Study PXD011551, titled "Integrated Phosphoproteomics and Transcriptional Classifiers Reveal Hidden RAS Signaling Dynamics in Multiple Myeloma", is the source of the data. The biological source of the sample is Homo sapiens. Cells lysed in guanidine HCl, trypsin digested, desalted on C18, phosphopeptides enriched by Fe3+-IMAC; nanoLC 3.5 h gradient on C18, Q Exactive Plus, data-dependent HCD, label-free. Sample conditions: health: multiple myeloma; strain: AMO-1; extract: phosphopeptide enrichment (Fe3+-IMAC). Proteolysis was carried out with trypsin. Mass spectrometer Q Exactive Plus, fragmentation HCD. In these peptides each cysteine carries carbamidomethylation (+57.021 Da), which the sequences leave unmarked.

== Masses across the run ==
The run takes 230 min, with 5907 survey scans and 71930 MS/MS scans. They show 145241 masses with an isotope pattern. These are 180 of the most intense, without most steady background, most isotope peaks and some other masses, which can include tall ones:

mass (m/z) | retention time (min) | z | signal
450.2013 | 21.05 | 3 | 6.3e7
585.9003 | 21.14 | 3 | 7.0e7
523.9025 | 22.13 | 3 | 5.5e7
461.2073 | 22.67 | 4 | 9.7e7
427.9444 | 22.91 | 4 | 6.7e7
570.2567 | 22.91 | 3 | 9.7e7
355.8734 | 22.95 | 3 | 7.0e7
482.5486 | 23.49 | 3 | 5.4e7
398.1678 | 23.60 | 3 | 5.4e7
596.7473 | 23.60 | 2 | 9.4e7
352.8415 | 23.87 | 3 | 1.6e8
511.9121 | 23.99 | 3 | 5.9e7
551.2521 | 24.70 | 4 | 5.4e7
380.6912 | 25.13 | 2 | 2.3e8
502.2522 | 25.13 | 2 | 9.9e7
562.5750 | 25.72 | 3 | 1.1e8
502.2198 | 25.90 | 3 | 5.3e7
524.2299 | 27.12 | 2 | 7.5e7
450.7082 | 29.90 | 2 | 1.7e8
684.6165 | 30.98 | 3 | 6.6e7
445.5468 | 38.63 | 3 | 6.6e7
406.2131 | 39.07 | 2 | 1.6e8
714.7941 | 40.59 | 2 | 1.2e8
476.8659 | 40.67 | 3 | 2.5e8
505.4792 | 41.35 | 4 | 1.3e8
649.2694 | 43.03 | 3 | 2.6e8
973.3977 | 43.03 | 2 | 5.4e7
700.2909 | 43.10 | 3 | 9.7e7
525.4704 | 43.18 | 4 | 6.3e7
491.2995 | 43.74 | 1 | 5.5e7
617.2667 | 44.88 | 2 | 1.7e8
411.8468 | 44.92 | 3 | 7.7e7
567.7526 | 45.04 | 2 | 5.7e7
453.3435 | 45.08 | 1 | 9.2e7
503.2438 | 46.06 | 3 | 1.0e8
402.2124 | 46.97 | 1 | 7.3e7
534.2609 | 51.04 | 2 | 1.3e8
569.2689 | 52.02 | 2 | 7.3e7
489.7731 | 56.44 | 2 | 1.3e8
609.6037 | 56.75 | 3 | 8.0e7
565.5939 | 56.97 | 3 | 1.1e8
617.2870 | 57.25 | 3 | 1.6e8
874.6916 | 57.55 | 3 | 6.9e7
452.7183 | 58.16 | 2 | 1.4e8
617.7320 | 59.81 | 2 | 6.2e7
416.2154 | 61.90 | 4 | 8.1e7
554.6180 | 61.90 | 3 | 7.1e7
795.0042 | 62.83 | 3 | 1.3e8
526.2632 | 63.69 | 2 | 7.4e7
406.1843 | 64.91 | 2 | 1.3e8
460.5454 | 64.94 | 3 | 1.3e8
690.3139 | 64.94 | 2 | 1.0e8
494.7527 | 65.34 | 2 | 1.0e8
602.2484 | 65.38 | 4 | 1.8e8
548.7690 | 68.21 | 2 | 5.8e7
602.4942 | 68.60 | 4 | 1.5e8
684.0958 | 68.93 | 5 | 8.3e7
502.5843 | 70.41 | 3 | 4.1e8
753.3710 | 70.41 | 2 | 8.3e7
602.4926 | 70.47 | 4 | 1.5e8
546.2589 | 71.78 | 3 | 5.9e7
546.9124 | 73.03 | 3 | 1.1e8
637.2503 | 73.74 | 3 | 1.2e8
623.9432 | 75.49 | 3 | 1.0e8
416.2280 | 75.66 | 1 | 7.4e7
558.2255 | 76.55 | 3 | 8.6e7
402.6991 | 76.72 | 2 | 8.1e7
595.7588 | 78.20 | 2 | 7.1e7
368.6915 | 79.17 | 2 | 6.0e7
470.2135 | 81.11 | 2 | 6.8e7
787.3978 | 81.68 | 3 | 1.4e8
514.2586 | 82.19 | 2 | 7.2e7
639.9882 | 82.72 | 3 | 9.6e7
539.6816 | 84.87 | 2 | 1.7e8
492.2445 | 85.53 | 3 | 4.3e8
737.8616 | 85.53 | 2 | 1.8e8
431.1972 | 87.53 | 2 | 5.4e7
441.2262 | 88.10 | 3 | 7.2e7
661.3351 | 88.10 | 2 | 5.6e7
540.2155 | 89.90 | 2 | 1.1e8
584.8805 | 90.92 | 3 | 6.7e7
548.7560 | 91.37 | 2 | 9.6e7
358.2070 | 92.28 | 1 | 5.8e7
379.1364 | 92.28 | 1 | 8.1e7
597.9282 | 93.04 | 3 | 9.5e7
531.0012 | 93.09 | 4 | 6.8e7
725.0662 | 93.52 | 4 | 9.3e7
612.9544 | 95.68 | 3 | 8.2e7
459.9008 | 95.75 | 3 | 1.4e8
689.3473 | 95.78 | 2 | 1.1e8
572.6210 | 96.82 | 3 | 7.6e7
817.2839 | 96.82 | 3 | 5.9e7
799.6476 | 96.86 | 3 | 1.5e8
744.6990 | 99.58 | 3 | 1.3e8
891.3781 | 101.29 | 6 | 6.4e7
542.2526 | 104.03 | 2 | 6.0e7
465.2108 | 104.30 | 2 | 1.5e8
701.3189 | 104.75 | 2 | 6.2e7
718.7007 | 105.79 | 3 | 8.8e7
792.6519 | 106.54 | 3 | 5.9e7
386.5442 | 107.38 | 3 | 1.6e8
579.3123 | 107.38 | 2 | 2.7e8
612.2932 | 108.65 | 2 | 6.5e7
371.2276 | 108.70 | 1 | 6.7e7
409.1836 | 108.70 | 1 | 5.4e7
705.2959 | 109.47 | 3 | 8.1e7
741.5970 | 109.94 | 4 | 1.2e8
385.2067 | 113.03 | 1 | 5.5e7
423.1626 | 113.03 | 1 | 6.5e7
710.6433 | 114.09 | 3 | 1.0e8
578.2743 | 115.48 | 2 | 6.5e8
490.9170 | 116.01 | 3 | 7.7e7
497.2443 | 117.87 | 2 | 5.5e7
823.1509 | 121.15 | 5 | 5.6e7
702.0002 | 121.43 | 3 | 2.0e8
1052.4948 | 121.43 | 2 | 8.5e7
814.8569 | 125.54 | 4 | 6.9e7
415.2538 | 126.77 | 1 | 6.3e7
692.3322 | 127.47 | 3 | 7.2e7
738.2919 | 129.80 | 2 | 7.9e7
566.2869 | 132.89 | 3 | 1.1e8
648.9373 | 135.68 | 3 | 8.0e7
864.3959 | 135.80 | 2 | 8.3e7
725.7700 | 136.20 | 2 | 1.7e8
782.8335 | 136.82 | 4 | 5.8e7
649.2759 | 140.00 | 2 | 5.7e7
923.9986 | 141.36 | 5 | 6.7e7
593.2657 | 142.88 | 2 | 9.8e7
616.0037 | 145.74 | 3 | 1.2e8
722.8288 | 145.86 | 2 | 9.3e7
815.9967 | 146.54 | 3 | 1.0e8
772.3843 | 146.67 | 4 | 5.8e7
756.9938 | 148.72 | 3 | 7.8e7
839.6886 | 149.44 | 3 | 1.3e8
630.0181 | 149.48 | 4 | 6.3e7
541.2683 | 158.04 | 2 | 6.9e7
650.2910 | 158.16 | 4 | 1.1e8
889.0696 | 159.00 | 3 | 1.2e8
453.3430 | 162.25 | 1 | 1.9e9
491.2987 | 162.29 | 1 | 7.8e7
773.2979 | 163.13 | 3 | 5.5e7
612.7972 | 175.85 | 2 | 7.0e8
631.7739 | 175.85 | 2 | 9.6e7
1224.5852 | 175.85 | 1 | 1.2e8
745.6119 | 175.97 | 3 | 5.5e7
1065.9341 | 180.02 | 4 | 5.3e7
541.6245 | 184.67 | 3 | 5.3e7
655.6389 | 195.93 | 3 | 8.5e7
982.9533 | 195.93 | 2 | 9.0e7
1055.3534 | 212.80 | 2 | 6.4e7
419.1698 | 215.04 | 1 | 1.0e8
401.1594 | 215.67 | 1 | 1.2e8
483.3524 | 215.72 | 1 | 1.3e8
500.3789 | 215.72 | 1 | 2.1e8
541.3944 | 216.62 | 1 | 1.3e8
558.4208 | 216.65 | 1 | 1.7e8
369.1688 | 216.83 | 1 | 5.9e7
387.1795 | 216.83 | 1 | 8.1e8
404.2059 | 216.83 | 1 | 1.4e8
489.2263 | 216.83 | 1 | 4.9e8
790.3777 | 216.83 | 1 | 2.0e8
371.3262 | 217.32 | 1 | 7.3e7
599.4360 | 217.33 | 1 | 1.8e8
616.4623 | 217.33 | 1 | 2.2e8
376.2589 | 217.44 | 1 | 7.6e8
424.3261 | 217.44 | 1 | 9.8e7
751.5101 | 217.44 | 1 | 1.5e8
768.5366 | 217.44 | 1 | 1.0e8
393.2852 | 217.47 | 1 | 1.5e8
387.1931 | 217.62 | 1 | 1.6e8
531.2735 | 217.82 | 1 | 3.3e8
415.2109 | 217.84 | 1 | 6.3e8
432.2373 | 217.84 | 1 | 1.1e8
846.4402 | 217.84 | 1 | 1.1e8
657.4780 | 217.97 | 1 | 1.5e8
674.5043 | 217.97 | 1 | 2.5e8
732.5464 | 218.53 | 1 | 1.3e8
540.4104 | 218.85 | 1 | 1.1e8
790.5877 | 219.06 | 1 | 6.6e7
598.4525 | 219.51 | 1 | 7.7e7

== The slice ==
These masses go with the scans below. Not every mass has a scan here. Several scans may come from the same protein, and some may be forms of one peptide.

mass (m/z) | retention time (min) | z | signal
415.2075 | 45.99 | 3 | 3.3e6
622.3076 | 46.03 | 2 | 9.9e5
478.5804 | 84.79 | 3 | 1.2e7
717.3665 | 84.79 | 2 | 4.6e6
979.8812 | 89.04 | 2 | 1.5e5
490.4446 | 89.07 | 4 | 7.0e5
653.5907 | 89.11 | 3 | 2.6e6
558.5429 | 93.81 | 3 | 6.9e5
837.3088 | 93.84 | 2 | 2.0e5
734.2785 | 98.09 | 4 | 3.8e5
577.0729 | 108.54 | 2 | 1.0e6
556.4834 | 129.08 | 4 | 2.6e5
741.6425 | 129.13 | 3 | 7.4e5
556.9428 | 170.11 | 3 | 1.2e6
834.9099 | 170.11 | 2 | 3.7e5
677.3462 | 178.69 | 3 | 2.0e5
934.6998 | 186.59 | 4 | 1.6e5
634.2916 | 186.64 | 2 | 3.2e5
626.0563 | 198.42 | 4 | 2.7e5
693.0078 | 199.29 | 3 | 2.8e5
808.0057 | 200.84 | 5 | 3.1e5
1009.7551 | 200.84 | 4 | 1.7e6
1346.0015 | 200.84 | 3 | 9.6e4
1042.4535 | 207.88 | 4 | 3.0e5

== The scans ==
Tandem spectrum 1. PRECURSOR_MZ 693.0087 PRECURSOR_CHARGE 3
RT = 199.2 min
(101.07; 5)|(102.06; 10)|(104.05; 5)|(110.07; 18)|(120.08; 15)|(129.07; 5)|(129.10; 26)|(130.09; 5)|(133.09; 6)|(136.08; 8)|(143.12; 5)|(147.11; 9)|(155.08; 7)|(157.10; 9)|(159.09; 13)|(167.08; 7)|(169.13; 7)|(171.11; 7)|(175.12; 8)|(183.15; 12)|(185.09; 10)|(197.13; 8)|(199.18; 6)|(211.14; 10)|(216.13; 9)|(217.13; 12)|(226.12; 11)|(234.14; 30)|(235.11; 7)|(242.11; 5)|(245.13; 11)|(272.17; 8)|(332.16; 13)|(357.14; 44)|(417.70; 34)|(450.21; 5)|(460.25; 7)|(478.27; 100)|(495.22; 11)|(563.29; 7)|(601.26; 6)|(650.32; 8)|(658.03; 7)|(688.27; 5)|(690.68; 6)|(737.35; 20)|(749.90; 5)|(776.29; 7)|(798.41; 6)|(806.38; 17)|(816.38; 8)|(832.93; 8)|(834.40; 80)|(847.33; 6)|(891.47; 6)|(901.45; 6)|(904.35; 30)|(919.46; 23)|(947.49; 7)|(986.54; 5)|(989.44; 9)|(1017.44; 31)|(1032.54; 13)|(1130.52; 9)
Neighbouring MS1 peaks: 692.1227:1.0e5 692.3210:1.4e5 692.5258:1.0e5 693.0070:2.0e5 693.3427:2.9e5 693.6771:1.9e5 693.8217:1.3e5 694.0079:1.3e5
Interpreted peaks: 478.27 y4+, 834.40 y8+, 357.14 internal PSGD, 417.70 y8++, 1017.44 b10+, 904.35 b9+, 234.14 y2+, 129.10 y1-H2O+, 919.46 b10-H3PO4+, 737.35 y7+, 110.07 imm. H, 806.38 b9-H3PO4+, 120.08 imm. F, 332.16 internal PFS, 1032.54 b11-H3PO4+, 217.13 internal PF-CO, 183.15 internal LP-CO, 226.12 b3-H2O+, 245.13 internal PF, 211.14 internal LP, 185.09 internal PS, 157.10 internal PS-CO, 216.13 a3+, 1130.52 b11+, 989.44 a10+, 147.11 y1+, 650.32 y6+, 816.38 y8-H2O+, 947.49 y9+, 776.29 b7+, 171.11 internal GL, 167.08 internal PS-H2O, 460.25 y4-H2O+, 235.11 internal FS, 563.29 b6-H3PO4+, 601.26 internal PSGDPF, 847.33 b8+, 101.07 internal AG-CO, 143.12 internal GL-CO, 130.09 y1-NH3+, 450.21 b5-H3PO4+, 129.07 internal AG, 242.11 internal PSG
Proposed peptides: {"GSVHS(+79.97)LDAGLLLPSGDPFSK": "50%", "GS(+79.97)VHSLDAGLLLPSGDPFSK": "50%"}

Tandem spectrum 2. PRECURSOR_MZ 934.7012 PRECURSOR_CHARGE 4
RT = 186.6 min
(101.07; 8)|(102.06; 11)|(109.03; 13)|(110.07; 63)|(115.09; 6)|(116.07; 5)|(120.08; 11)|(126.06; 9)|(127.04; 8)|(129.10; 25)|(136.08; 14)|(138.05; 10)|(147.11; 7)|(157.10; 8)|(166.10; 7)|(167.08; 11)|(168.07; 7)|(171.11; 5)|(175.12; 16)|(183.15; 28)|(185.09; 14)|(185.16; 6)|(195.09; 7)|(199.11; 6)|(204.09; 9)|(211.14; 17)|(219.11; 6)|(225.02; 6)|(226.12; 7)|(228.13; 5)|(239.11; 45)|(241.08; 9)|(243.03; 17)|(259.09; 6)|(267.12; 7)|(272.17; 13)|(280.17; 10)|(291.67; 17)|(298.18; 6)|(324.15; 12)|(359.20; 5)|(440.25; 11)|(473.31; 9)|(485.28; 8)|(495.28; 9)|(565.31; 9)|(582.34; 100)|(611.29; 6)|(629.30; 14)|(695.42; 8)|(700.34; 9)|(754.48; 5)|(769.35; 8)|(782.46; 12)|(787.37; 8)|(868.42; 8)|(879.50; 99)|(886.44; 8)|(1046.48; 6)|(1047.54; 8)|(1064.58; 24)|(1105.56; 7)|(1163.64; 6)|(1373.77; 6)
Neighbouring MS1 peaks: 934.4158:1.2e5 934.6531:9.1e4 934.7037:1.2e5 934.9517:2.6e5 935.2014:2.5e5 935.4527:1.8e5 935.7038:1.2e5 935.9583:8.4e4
Interpreted peaks: 582.34 y6+, 879.50 y9+, 110.07 imm. H, 239.11 b2+, 183.15 internal PI-CO, 129.10 internal GV-CO, 1064.58 y11+, 211.14 internal PI, 291.67 y6++, 175.12 y1+, 185.09 internal PS, 629.30 b6+, 782.46 y8+, 102.06 imm. E, 440.25 y9++, 120.08 imm. F, 167.08 internal PS-H2O, 280.17 internal PSI-H2O, 700.34 b7+, 565.31 y6-NH3+, 495.28 y10-H2O++, 787.37 b8+, 868.42 b9-H2O+, 886.44 b9+, 695.42 y7+, 157.10 internal GV, 769.35 b8-H2O+, 101.07 imm. Q, 485.28 y5+, 226.12 internal QP, 1373.77 y14+, 298.18 internal PSI, 611.29 b6-H2O+, 1163.64 y12+, 219.11 internal AF, 228.13 internal GVA, 171.11 internal VA
Proposed peptides: {"HTFSGVASVES(+79.97)SSGEAFHVGKT(+79.97)PIVGQPSIPGGPVR": "25%", "HTFSGVASVESS(+79.97)SGEAFHVGKT(+79.97)PIVGQPSIPGGPVR": "20%", "HTFSGVASVESSS(+79.97)GEAFHVGKT(+79.97)PIVGQPSIPGGPVR": "15%", "HTFSGVASVES(+79.97)S(+79.97)SGEAFHVGKTPIVGQPSIPGGPVR": "10%"}

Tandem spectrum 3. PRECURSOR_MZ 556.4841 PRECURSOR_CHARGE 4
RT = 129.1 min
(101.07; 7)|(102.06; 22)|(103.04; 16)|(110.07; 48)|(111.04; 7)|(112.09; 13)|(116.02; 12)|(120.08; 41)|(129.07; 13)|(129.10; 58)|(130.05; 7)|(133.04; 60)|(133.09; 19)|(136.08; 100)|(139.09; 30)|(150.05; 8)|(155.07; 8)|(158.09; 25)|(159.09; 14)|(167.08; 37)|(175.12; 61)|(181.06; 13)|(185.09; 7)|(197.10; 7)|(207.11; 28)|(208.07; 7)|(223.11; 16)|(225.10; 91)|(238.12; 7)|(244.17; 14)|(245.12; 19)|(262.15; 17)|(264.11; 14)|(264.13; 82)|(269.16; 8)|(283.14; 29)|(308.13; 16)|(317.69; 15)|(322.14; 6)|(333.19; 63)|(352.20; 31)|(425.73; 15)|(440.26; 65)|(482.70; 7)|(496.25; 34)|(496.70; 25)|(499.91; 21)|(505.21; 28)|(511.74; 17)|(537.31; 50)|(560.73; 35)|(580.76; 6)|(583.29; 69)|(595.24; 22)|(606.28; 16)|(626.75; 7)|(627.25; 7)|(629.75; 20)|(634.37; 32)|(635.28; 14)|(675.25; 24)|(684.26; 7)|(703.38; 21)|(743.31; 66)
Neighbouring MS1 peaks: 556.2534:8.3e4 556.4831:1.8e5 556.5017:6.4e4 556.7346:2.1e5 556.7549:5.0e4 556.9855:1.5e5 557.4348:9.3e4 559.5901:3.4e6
Interpreted peaks: 136.08 imm. Y, 225.10 b2+, 583.29 y5+, 743.31 y6+, 333.19 y3+, 175.12 y1+, 133.04 imm. C(cam), 110.07 imm. H, 120.08 imm. F, 560.73 b9++, 496.25 y4+, 158.09 y1-NH3+, 496.70 b8++, 675.25 b11-H2O++, 102.06 imm. E, 245.12 y2-NH3+, 511.74 b9-H3PO4++, 262.15 y2+, 308.13 b3-H3PO4+, 635.28 b11-H3PO4++, 112.09 imm. R-NH3, 101.07 imm. Q, 684.26 b11++, 197.10 a2+, 322.14 internal SYA
Proposed peptides: {"SHT(+79.97)GERPFQCSLCSYASR": "95%"}

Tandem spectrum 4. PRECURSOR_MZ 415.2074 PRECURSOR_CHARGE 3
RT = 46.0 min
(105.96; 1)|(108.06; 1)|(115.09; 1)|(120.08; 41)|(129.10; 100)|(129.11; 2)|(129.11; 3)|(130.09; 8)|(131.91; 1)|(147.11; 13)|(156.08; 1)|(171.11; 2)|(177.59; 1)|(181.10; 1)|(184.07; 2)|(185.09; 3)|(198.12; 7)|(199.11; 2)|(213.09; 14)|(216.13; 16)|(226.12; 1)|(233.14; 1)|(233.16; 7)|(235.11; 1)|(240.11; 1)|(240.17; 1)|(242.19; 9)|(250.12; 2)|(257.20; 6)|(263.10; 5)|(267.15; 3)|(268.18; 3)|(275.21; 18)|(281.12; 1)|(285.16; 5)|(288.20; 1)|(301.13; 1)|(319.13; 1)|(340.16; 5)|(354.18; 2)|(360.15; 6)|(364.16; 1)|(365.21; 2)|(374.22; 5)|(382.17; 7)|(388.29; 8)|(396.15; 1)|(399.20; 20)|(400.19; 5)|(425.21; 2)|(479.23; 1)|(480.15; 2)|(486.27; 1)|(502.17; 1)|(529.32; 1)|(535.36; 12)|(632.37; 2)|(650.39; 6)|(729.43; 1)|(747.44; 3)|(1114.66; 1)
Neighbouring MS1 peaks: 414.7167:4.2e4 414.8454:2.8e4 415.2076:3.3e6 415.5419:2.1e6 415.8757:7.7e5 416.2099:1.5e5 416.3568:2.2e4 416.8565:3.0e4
Interpreted peaks: 129.10 y1-H2O+, 120.08 imm. F, 399.20 b4-H3PO4+, 275.21 y2+, 216.13 b2+, 213.09 internal PD, 147.11 y1+, 535.36 y4+, 242.19 internal LK, 388.29 y3+, 130.09 y1-NH3+, 198.12 b2-H2O+, 257.20 y2-H2O+, 650.39 y5+, 360.15 internal PDF, 374.22 y6++, 285.16 b3-H3PO4+, 263.10 internal DF, 268.18 y4++, 747.44 y6+, 185.09 internal PD-CO, 632.37 y5-H2O+, 480.15 b4-NH3+, 199.11 b2-NH3+, 365.21 y6-H2O++, 729.43 y6-H2O+
Proposed peptides: {"SKS(+79.97)NPDFLKK": "90%", "S(+79.97)KSNPDFLKK": "10%"}

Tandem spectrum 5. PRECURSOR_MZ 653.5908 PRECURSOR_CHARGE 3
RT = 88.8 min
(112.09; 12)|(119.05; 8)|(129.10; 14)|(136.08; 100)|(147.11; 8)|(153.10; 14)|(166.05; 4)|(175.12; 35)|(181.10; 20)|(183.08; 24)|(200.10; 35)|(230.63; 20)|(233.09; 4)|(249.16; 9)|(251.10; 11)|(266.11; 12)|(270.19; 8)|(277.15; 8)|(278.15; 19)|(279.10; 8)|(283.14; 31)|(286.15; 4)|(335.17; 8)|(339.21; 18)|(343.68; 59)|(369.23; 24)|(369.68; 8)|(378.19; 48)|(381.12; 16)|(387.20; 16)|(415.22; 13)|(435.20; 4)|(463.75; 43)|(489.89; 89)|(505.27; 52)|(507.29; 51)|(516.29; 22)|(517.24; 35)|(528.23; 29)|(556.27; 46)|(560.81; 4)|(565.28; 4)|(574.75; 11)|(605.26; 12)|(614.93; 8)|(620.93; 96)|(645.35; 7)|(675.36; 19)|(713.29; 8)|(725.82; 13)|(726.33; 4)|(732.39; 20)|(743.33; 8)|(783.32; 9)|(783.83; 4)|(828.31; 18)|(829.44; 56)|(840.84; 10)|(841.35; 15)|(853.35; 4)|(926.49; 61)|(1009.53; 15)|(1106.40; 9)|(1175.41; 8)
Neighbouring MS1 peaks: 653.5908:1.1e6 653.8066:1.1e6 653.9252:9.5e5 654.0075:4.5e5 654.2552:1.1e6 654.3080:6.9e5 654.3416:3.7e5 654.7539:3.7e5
Interpreted peaks: 136.08 imm. Y, 620.93 precursor-H3PO4+++, 343.68 y5++, 378.19 y6-H3PO4++, 175.12 y1+, 517.24 y8-H3PO4++, 230.63 y3++, 828.31 b6+, 841.35 y12++ M+1, 112.09 imm. R-NH3, 574.75 y9-H3PO4++, 251.10 a2+, 840.84 y12++, 783.32 y11++, 1106.40 b8+, 713.29 b5+, 335.17 y5-NH3++, 1175.41 b9-H3PO4+, 279.10 b2+, 286.15 y2-H2O+, 853.35 y6+, 435.20 internal DYR
Proposed peptides: {"YDDYRDYDS(+79.97)PERER": "99%"}

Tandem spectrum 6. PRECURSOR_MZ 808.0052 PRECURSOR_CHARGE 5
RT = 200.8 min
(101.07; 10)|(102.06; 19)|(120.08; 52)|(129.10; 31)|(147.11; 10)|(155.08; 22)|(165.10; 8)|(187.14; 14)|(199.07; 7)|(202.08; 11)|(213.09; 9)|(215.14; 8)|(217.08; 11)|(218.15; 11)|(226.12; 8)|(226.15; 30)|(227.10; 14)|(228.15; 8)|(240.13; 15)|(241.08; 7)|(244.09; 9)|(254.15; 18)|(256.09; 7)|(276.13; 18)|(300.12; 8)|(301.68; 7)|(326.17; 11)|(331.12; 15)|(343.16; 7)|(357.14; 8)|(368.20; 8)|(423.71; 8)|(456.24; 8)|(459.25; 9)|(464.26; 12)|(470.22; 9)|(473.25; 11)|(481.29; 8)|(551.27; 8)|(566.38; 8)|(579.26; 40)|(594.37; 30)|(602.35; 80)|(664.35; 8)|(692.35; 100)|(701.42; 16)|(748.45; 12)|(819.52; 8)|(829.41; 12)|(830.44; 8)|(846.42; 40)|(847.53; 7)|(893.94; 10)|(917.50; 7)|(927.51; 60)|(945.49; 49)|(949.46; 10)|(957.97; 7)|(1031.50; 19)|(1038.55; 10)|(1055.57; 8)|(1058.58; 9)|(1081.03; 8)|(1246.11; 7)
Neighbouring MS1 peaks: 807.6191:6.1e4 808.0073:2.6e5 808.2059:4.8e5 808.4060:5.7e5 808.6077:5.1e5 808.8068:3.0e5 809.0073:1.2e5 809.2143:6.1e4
Interpreted peaks: 692.35 b6+, 602.35 y6+, 927.51 y9+, 120.08 imm. F, 945.49 b9+, 579.26 b5+, 846.42 b8+, 129.10 y1-H2O+, 594.37 b6-H3PO4+, 155.08 internal PG, 1031.50 y18++, 102.06 imm. E, 276.13 internal FQ, 254.15 internal PGV, 701.42 y7+, 331.12 internal SNE, 227.10 internal PE, 187.14 internal TL-CO, 748.45 b8-H3PO4+, 464.26 y9++, 829.41 y15++, 217.08 internal SE, 218.15 y2+, 473.25 b9++, 326.17 internal PEV, 202.08 internal SN, 1038.55 y10-NH3+, 949.46 y17-NH3++, 101.07 imm. Q, 893.94 y16++, 147.11 y1+, 1058.58 b10+, 244.09 internal NE, 551.27 a5+, 481.29 b5-H3PO4+, 664.35 a6+, 368.20 b4-H3PO4+, 215.14 internal TL, 1055.57 y10+, 1081.03 y19++, 423.71 b8++, 456.24 internal PSSLA, 226.12 internal QP, 228.15 b2+, 199.07 internal SE-H2O, 343.16 internal NEV, 957.97 y17++, 301.68 y6++
Proposed peptides: {"RAS(+79.97)AILPGVLGSETLSNEVFQESEEEKQPEVPSSLAK": "99%"}

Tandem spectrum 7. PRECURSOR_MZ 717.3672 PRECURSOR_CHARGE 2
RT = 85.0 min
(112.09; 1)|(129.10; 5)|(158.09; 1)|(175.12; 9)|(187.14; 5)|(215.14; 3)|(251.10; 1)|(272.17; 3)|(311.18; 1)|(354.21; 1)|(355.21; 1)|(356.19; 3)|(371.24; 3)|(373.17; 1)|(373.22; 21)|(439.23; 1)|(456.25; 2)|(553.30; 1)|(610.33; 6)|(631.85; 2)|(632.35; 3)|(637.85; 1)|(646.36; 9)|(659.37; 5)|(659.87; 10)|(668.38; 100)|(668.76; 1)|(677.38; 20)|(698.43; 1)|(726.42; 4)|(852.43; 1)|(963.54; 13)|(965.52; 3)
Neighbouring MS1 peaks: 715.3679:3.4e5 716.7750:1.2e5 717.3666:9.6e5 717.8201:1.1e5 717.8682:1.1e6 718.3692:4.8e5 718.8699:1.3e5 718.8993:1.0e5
Interpreted peaks: 668.38 precursor-H3PO4++, 373.22 y3+, 963.54 b9-H3PO4+, 175.12 y1+, 610.33 y6-H3PO4+, 187.14 a2+, 726.42 b6+, 371.24 b3+, 965.52 y9-H3PO4+, 215.14 b2+, 356.19 y3-NH3+, 456.25 y4-H3PO4+, 112.09 imm. R-NH3, 354.21 b3-NH3+, 355.21 y3-H2O+, 158.09 y1-NH3+, 698.43 a6+, 852.43 y8-H3PO4+
Proposed peptides: {"TLRLNQPGT(+79.97)PTR": "99%"}

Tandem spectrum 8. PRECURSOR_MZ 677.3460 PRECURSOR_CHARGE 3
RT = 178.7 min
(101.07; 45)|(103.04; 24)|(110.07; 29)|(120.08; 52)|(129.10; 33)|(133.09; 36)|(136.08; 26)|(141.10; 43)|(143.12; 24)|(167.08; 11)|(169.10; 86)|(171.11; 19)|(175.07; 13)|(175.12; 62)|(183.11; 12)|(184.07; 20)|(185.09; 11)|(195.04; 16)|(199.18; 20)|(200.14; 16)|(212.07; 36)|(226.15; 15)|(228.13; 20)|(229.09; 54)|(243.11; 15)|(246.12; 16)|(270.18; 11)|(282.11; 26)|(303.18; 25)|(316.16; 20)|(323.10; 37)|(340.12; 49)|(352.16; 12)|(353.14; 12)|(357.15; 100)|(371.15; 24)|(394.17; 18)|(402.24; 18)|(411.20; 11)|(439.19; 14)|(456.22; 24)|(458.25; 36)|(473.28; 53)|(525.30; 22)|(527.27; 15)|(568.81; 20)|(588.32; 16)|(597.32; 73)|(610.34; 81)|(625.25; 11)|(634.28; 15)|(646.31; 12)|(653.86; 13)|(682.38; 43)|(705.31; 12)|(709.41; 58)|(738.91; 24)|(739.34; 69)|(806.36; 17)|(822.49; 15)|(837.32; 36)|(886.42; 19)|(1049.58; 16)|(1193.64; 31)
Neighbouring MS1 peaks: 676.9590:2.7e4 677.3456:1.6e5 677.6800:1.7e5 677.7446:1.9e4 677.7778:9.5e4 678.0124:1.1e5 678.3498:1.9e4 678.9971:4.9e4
Interpreted peaks: 357.15 b3+, 610.34 y5+, 597.32 y12-H3PO4++, 175.12 y1+, 709.41 y6+, 229.09 b2+, 473.28 y4+, 340.12 b3-NH3+, 101.07 imm. Q, 682.38 y14-H3PO4++, 212.07 b2-NH3+, 1193.64 y12-H3PO4+, 110.07 imm. H, 303.18 y2+, 738.91 y15-H3PO4++, 456.22 b4+, 143.12 internal LG-CO, 525.30 y10-H3PO4++, 228.13 internal QV, 568.81 y11-H3PO4++, 171.11 internal LG, 402.24 y3+, 1049.58 y10-H3PO4+, 200.14 internal QV-CO, 822.49 y7+, 243.11 internal NQ, 439.19 b4-NH3+, 653.86 y13-H3PO4++, 646.31 y12++, 270.18 internal VLG
Proposed peptides: {"NNQVLGIGSGS(+79.97)TIVHAVQR": "70%", "NNQVLGIGSGST(+79.97)IVHAVQR": "25%"}

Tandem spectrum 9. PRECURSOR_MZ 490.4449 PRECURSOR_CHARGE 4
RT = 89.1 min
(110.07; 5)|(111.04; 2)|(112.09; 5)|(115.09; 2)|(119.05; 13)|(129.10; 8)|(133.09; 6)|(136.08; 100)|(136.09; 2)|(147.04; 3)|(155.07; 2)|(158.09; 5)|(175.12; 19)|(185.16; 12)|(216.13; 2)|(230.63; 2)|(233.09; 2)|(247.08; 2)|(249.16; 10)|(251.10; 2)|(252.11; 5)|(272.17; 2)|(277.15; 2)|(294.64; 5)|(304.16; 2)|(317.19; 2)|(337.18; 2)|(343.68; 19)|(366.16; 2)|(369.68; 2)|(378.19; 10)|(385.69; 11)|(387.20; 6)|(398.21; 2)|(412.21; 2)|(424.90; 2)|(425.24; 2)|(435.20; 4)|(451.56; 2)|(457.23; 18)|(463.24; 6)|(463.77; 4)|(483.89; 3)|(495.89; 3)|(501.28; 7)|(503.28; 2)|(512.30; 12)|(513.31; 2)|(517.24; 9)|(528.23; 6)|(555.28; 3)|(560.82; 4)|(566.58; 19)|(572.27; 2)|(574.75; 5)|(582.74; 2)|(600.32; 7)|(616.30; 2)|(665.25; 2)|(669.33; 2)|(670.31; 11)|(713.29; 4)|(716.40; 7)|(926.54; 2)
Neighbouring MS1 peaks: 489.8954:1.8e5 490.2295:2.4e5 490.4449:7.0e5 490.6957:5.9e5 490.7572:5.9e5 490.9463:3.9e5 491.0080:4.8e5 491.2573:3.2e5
Same neutral mass as scan 5, at another charge and at about the same time. The peaks in common include that scan's b5+, y1+, y3++ and y5++.
Interpreted peaks: 136.08 imm. Y, 175.12 y1+, 343.68 y5++, 378.19 y6-H3PO4++, 517.24 y8-H3PO4++, 574.75 y9-H3PO4++, 112.09 imm. R-NH3, 158.09 y1-NH3+, 713.29 b5+, 435.20 internal DYR, 251.10 a2+, 304.16 y2+, 230.63 y3++, 572.27 y4-NH3+, 669.33 y5-NH3+
Proposed peptides: {"YDDYRDYDS(+79.97)PERER": "98%"}

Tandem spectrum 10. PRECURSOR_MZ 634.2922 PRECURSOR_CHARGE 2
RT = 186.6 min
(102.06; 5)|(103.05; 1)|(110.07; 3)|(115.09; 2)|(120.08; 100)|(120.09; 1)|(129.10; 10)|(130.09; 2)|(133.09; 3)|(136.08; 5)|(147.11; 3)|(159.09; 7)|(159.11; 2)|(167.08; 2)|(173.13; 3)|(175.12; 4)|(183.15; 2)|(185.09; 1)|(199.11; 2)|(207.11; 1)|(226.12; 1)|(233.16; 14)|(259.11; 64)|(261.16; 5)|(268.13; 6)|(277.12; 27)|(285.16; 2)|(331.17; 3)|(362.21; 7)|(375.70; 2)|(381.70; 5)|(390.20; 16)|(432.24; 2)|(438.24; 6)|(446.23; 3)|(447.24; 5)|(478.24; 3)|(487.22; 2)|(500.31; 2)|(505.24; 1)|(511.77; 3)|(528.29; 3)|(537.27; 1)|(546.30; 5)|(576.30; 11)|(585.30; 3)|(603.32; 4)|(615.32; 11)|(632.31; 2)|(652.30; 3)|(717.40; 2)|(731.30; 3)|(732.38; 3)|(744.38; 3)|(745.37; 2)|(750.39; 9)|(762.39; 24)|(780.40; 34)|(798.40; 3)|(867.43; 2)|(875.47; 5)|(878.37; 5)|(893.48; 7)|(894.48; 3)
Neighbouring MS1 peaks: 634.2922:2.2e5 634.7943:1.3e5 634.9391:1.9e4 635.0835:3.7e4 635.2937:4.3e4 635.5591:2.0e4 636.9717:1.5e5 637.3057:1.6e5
Interpreted peaks: 120.08 imm. F, 259.11 b2-H2O+, 780.40 y7-H3PO4+, 277.12 b2+, 390.20 b3+, 233.16 internal FL-CO, 129.10 y1-H2O+, 893.48 y8-H3PO4+, 362.21 a3+, 878.37 y7+, 102.06 a1+, 546.30 y5-H3PO4+, 261.16 internal FL, 447.24 y8-H3PO4++, 147.11 y1+, 731.30 y6+, 478.24 internal FSSR, 585.30 precursor-H3PO4++, 331.17 internal SSR, 487.22 y8-H2O++, 130.09 y1-NH3+, 867.43 b7+, 537.27 b4+
Proposed peptides: {"(+42.01)-SFLFSSRSS(+79.97)K": "70%", "(+42.01)-SFLFSSRS(+79.97)SK": "25%", "(+42.01)-SFLFSS(+79.97)RSSK": "5%"}

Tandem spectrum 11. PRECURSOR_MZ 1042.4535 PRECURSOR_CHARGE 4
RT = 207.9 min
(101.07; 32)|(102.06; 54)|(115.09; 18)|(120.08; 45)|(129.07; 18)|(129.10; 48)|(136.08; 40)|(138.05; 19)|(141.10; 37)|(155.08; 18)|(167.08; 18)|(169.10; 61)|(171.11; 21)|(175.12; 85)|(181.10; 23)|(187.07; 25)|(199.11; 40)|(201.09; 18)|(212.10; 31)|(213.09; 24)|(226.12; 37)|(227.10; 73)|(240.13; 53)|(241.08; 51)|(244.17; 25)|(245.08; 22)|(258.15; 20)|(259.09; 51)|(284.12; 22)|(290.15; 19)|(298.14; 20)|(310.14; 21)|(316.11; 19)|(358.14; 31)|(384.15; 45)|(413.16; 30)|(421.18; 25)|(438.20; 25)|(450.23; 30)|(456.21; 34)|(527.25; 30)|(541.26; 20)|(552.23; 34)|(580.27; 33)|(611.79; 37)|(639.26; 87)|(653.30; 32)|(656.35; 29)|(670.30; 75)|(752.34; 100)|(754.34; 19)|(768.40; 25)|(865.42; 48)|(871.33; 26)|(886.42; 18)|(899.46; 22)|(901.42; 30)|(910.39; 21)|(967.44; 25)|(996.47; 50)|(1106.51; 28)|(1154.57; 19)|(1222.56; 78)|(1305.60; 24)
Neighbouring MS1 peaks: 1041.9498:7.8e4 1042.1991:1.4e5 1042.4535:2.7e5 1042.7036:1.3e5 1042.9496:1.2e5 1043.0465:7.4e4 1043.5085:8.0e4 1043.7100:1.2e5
Interpreted peaks: 752.34 y6+, 639.26 y5+, 175.12 y1+, 1222.56 y10+, 670.30 b6+, 227.10 b4-NH3++, 169.10 b3-H2O++, 102.06 imm. E, 240.13 b2-H2O+, 259.09 internal EE, 241.08 internal EE-H2O, 996.47 y8+, 865.42 y7+, 384.15 internal PNGD, 611.79 y10++, 226.12 internal QP, 552.23 y4+, 456.21 internal PAATD, 101.07 imm. Q, 653.30 y11-H3PO4++, 212.10 internal PN, 358.14 internal PEM, 527.25 internal PAATDA, 901.42 y16-H3PO4++, 967.44 b9+, 421.18 y3+, 187.07 internal DA, 213.09 internal PD, 1305.60 y11-H3PO4+, 284.12 internal PDA, 910.39 b17-NH3++, 298.14 internal AEP, 258.15 b2+, 541.26 b5+, 290.15 y2+, 316.11 internal DAE, 201.09 internal AE
Proposed peptides: {"KEPDAEPAEGEEEEAQPAATDAPNGDLT(+79.97)PEMILSMMDR picked at isotope +2": "85%"}

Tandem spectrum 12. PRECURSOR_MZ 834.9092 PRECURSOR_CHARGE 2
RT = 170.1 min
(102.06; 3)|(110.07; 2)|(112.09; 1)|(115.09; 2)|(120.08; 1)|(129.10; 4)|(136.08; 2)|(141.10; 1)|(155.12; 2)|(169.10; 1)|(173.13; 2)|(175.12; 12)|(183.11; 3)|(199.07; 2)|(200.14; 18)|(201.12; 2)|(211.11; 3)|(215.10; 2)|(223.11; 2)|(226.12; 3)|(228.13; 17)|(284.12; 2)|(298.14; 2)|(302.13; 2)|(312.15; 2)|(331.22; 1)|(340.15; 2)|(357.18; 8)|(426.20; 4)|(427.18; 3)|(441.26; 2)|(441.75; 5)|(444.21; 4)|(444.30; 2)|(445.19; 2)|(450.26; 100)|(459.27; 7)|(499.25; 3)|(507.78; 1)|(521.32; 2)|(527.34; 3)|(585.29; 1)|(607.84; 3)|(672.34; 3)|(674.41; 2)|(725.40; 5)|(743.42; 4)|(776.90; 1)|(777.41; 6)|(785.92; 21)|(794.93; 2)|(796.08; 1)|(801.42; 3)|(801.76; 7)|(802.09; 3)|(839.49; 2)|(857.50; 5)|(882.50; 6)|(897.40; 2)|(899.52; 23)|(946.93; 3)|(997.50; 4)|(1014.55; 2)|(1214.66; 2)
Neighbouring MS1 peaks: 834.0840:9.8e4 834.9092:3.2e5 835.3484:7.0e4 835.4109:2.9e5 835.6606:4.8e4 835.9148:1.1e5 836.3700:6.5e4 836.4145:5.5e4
Interpreted peaks: 450.26 y7-H3PO4++, 899.52 y7-H3PO4+, 785.92 precursor-H3PO4++, 200.14 a2+, 228.13 b2+, 175.12 y1+, 357.18 b3+, 426.20 b4-H2O+, 997.50 y7+, 444.21 b4+, 226.12 internal PQ, 183.11 internal SI-H2O, 102.06 imm. E, 499.25 y7++, 607.84 y10-H3PO4++, 211.11 b2-NH3+, 427.18 b4-NH3+, 527.34 y4-H3PO4+, 445.19 internal ESID, 444.30 y3+, 1014.55 y8-H3PO4+, 340.15 b3-NH3+, 674.41 y5-H3PO4+, 201.12 internal SI, 1214.66 y10-H3PO4+, 173.13 internal SI-CO, 112.09 imm. R-NH3, 507.78 y8-H3PO4++, 331.22 y2+, 120.08 imm. F
Proposed peptides: {"NLESIDPQFT(+79.97)IRR": "99%"}

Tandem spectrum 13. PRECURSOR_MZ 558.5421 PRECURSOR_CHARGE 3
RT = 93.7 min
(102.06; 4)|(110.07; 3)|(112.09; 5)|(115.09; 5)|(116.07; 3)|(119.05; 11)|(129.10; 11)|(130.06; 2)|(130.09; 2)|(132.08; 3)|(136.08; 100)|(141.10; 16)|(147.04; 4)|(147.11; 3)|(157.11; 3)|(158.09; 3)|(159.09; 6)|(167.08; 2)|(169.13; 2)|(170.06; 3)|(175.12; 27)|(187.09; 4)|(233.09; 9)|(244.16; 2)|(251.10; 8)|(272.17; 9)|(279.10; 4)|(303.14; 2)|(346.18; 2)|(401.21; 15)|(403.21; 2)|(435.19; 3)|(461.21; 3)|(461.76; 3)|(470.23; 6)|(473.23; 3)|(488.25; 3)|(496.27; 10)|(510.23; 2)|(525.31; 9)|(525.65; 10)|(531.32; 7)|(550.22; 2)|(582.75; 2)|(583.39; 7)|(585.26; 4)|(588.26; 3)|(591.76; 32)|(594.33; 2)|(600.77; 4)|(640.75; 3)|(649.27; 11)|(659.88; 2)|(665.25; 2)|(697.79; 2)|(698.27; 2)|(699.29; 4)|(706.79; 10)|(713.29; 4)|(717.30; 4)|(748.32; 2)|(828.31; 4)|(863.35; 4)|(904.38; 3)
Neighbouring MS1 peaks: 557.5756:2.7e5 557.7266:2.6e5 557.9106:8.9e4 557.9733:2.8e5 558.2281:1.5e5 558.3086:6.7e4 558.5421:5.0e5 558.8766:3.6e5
Against scan 5, this peptide measures about 285.15 Da lighter. Shared peaks include that scan's b2+, b5+, b6+ and y1+. Shifted by that mass, divided by the ion's charge: that scan's y11++ to 640.75 (y9++ here).
Interpreted peaks: 136.08 imm. Y, 591.76 y9-H3PO4++, 175.12 y1+, 401.21 y3+, 649.27 y10-H3PO4++, 706.79 y11-H3PO4++, 251.10 a2+, 470.23 y4-H3PO4+, 112.09 imm. R-NH3, 713.29 b5+, 585.26 y5-H3PO4+, 863.35 y7-H3PO4+, 279.10 b2+, 102.06 imm. E, 828.31 b6+, 157.11 y1-H2O+, 158.09 y1-NH3+, 435.19 internal DYR, 640.75 y9++, 510.23 y8-H3PO4++, 550.22 y8-H2O++, 748.32 y6-H3PO4+
Proposed peptides: {"YDDYRDYDS(+79.97)PER": "99%"}

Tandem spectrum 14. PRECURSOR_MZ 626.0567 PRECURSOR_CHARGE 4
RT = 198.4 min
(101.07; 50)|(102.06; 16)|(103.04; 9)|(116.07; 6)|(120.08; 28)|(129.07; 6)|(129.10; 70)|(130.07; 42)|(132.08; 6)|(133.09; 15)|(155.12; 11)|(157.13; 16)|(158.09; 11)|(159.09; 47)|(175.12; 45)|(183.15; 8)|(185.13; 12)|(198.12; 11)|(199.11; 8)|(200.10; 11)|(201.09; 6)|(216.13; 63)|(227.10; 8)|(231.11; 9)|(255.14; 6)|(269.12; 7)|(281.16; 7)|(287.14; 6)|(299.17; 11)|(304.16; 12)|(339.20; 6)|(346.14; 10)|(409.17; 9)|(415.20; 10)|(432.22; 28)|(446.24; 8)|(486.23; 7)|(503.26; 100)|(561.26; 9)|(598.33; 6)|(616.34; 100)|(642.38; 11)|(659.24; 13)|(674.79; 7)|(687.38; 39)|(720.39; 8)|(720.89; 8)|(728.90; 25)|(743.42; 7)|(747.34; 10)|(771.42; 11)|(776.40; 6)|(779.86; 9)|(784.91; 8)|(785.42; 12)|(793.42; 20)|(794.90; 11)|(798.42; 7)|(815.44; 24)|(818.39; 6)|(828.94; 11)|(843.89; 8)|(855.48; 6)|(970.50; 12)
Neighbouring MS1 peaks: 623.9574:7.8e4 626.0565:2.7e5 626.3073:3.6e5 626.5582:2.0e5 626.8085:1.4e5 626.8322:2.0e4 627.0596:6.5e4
Interpreted peaks: 503.26 y4+, 616.34 y5+, 216.13 b2+, 101.07 imm. Q, 159.09 imm. W, 175.12 y1+, 687.38 y6+, 432.22 y3+, 120.08 imm. F, 728.90 y12++, 815.44 y7+, 793.42 y13++, 157.13 internal AL-CO, 102.06 imm. E, 659.24 b5+, 785.42 y13-NH3++ M+1, 304.16 y2+, 185.13 internal AL, 200.10 internal QA, 794.90 b13-H3PO4++, 158.09 y1-NH3+, 299.17 b3-H3PO4+, 828.94 y14++, 198.12 b2-H2O+, 415.20 y3-NH3+, 747.34 b6-H3PO4+, 779.86 b12++, 561.26 b5-H3PO4+, 720.39 y12-NH3++, 720.89 y12-NH3++ M+1, 446.24 b4-H3PO4+, 784.91 y13-NH3++, 843.89 b13++, 199.11 b2-NH3+, 486.23 y4-NH3+, 674.79 b10++, 339.20 internal PIQ, 818.39 b7-H3PO4+, 201.09 internal AE, 598.33 y5-H2O+, 287.14 y2-NH3+
Proposed peptides: {"SKT(+79.97)FDWAEFRPIQQALAQER": "75%", "S(+79.97)KTFDWAEFRPIQQALAQER": "20%"}

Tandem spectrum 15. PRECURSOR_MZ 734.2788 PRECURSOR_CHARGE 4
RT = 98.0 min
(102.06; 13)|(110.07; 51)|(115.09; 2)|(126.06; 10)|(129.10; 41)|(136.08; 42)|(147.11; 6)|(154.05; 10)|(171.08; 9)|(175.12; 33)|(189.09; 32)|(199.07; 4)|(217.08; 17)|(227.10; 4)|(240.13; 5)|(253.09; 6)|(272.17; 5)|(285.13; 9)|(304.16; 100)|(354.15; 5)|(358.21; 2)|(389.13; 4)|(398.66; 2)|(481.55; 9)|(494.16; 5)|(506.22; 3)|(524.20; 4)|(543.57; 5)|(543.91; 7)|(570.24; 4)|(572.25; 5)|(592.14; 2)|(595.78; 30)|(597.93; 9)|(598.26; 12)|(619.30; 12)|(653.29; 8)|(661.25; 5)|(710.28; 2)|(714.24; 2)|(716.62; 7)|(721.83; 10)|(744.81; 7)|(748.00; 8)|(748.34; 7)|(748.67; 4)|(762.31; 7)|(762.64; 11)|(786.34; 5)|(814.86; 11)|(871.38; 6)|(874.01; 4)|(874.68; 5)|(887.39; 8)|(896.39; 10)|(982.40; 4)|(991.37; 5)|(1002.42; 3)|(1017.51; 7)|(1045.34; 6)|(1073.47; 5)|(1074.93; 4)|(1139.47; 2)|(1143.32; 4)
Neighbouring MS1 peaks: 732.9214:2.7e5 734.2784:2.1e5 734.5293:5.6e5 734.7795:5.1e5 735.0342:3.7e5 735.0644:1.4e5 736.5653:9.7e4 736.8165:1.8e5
Interpreted peaks: 304.16 y2+, 110.07 imm. H, 136.08 imm. Y, 175.12 y1+, 189.09 a2+, 595.78 y9++, 217.08 b2+, 102.06 imm. E, 619.30 y5+, 598.26 y14+++ M+1, 814.86 y13++, 721.83 y11++, 896.39 y14++, 481.55 y11+++, 597.93 y14+++, 887.39 y14-H2O++, 653.29 y10++, 543.91 y13+++ M+1, 253.09 internal HD, 871.38 y7+, 543.57 y13+++, 786.34 y12++, 1074.93 y18-NH3++, 982.40 y16++, 1143.32 b10+, 199.07 b2-H2O+, 389.13 b4+, 506.22 y4+
Proposed peptides: {"SEDGY(+79.97)HSDGDYGEHDYRHDISDER": "50%", "SEDGYHS(+79.97)DGDYGEHDYRHDISDER": "45%"}

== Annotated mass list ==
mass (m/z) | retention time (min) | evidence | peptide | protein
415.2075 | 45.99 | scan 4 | SKS(+79.97)NPDFLKK (site uncertain) | MPRIP
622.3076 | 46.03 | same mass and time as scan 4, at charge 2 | SKS(+79.97)NPDFLKK (site uncertain) | MPRIP
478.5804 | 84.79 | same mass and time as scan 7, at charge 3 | TLRLNQPGT(+79.97)PTR | MAP2K2
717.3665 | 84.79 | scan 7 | TLRLNQPGT(+79.97)PTR | MAP2K2
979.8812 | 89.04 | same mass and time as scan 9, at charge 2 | YDDYRDYDS(+79.97)PERER | RBM5
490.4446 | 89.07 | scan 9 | YDDYRDYDS(+79.97)PERER | RBM5
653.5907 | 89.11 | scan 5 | YDDYRDYDS(+79.97)PERER | RBM5
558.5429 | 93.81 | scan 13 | YDDYRDYDS(+79.97)PER | RBM5
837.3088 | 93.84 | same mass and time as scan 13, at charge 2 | YDDYRDYDS(+79.97)PER | RBM5
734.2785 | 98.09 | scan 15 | SEDGY(+79.97)HSDGDYGEHDYRHDISDER (site uncertain) | RBM5
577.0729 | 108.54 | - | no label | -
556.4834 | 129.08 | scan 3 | SHT(+79.97)GERPFQCSLCSYASR | CTCF
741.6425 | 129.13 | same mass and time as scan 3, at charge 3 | SHT(+79.97)GERPFQCSLCSYASR | CTCF
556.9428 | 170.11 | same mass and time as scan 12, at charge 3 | NLESIDPQFT(+79.97)IRR | LRCH1
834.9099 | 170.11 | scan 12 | NLESIDPQFT(+79.97)IRR | LRCH1
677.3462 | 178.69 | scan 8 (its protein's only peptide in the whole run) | NNQVLGIGSGS(+79.97)TIVHAVQR (site uncertain) | RPIA (rests on one peptide)
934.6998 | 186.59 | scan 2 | HTFSGVASVES(+79.97)SSGEAFHVGKT(+79.97)PIVGQPSIPGGPVR (only a guess) | AHSG of Bos taurus, a contaminant, if the peptide is right
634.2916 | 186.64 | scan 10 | (+42.01)-SFLFSSRSS(+79.97)K (site uncertain) | MOB1A
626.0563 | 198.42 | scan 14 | SKT(+79.97)FDWAEFRPIQQALAQER (site uncertain) | MPRIP
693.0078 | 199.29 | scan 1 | GSVHS(+79.97)LDAGLLLPSGDPFSK (site uncertain) | RABEP1
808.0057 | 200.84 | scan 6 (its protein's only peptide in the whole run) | RAS(+79.97)AILPGVLGSETLSNEVFQESEEEKQPEVPSSLAK | NIBAN1 (rests on one peptide)
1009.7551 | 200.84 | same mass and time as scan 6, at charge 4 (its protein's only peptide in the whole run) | RAS(+79.97)AILPGVLGSETLSNEVFQESEEEKQPEVPSSLAK | NIBAN1 (rests on one peptide)
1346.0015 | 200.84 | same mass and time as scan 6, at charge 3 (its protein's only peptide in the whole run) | RAS(+79.97)AILPGVLGSETLSNEVFQESEEEKQPEVPSSLAK | NIBAN1 (rests on one peptide)
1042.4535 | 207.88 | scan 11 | KEPDAEPAEGEEEEAQPAATDAPNGDLT(+79.97)PEMILSMMDR picked at isotope +2 | CTCF

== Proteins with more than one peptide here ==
- Scans 3 and 11: 2 peptides of Transcriptional repressor CTCF (CTCF, P49711). These scans cover residues 372-389 and 690-727 of its 727 residues.
- Scans 4 and 14: 2 peptides of Myosin phosphatase Rho-interacting protein (MPRIP, Q6WCQ1). These scans cover residues 540-559 and 991-1000 of its 1025 residues.
- Scans 5, 9, 13 and 15: 3 peptides of RNA-binding protein 5 (RBM5, P52756). These scans cover residues 51-64 and 72-95 of its 815 residues.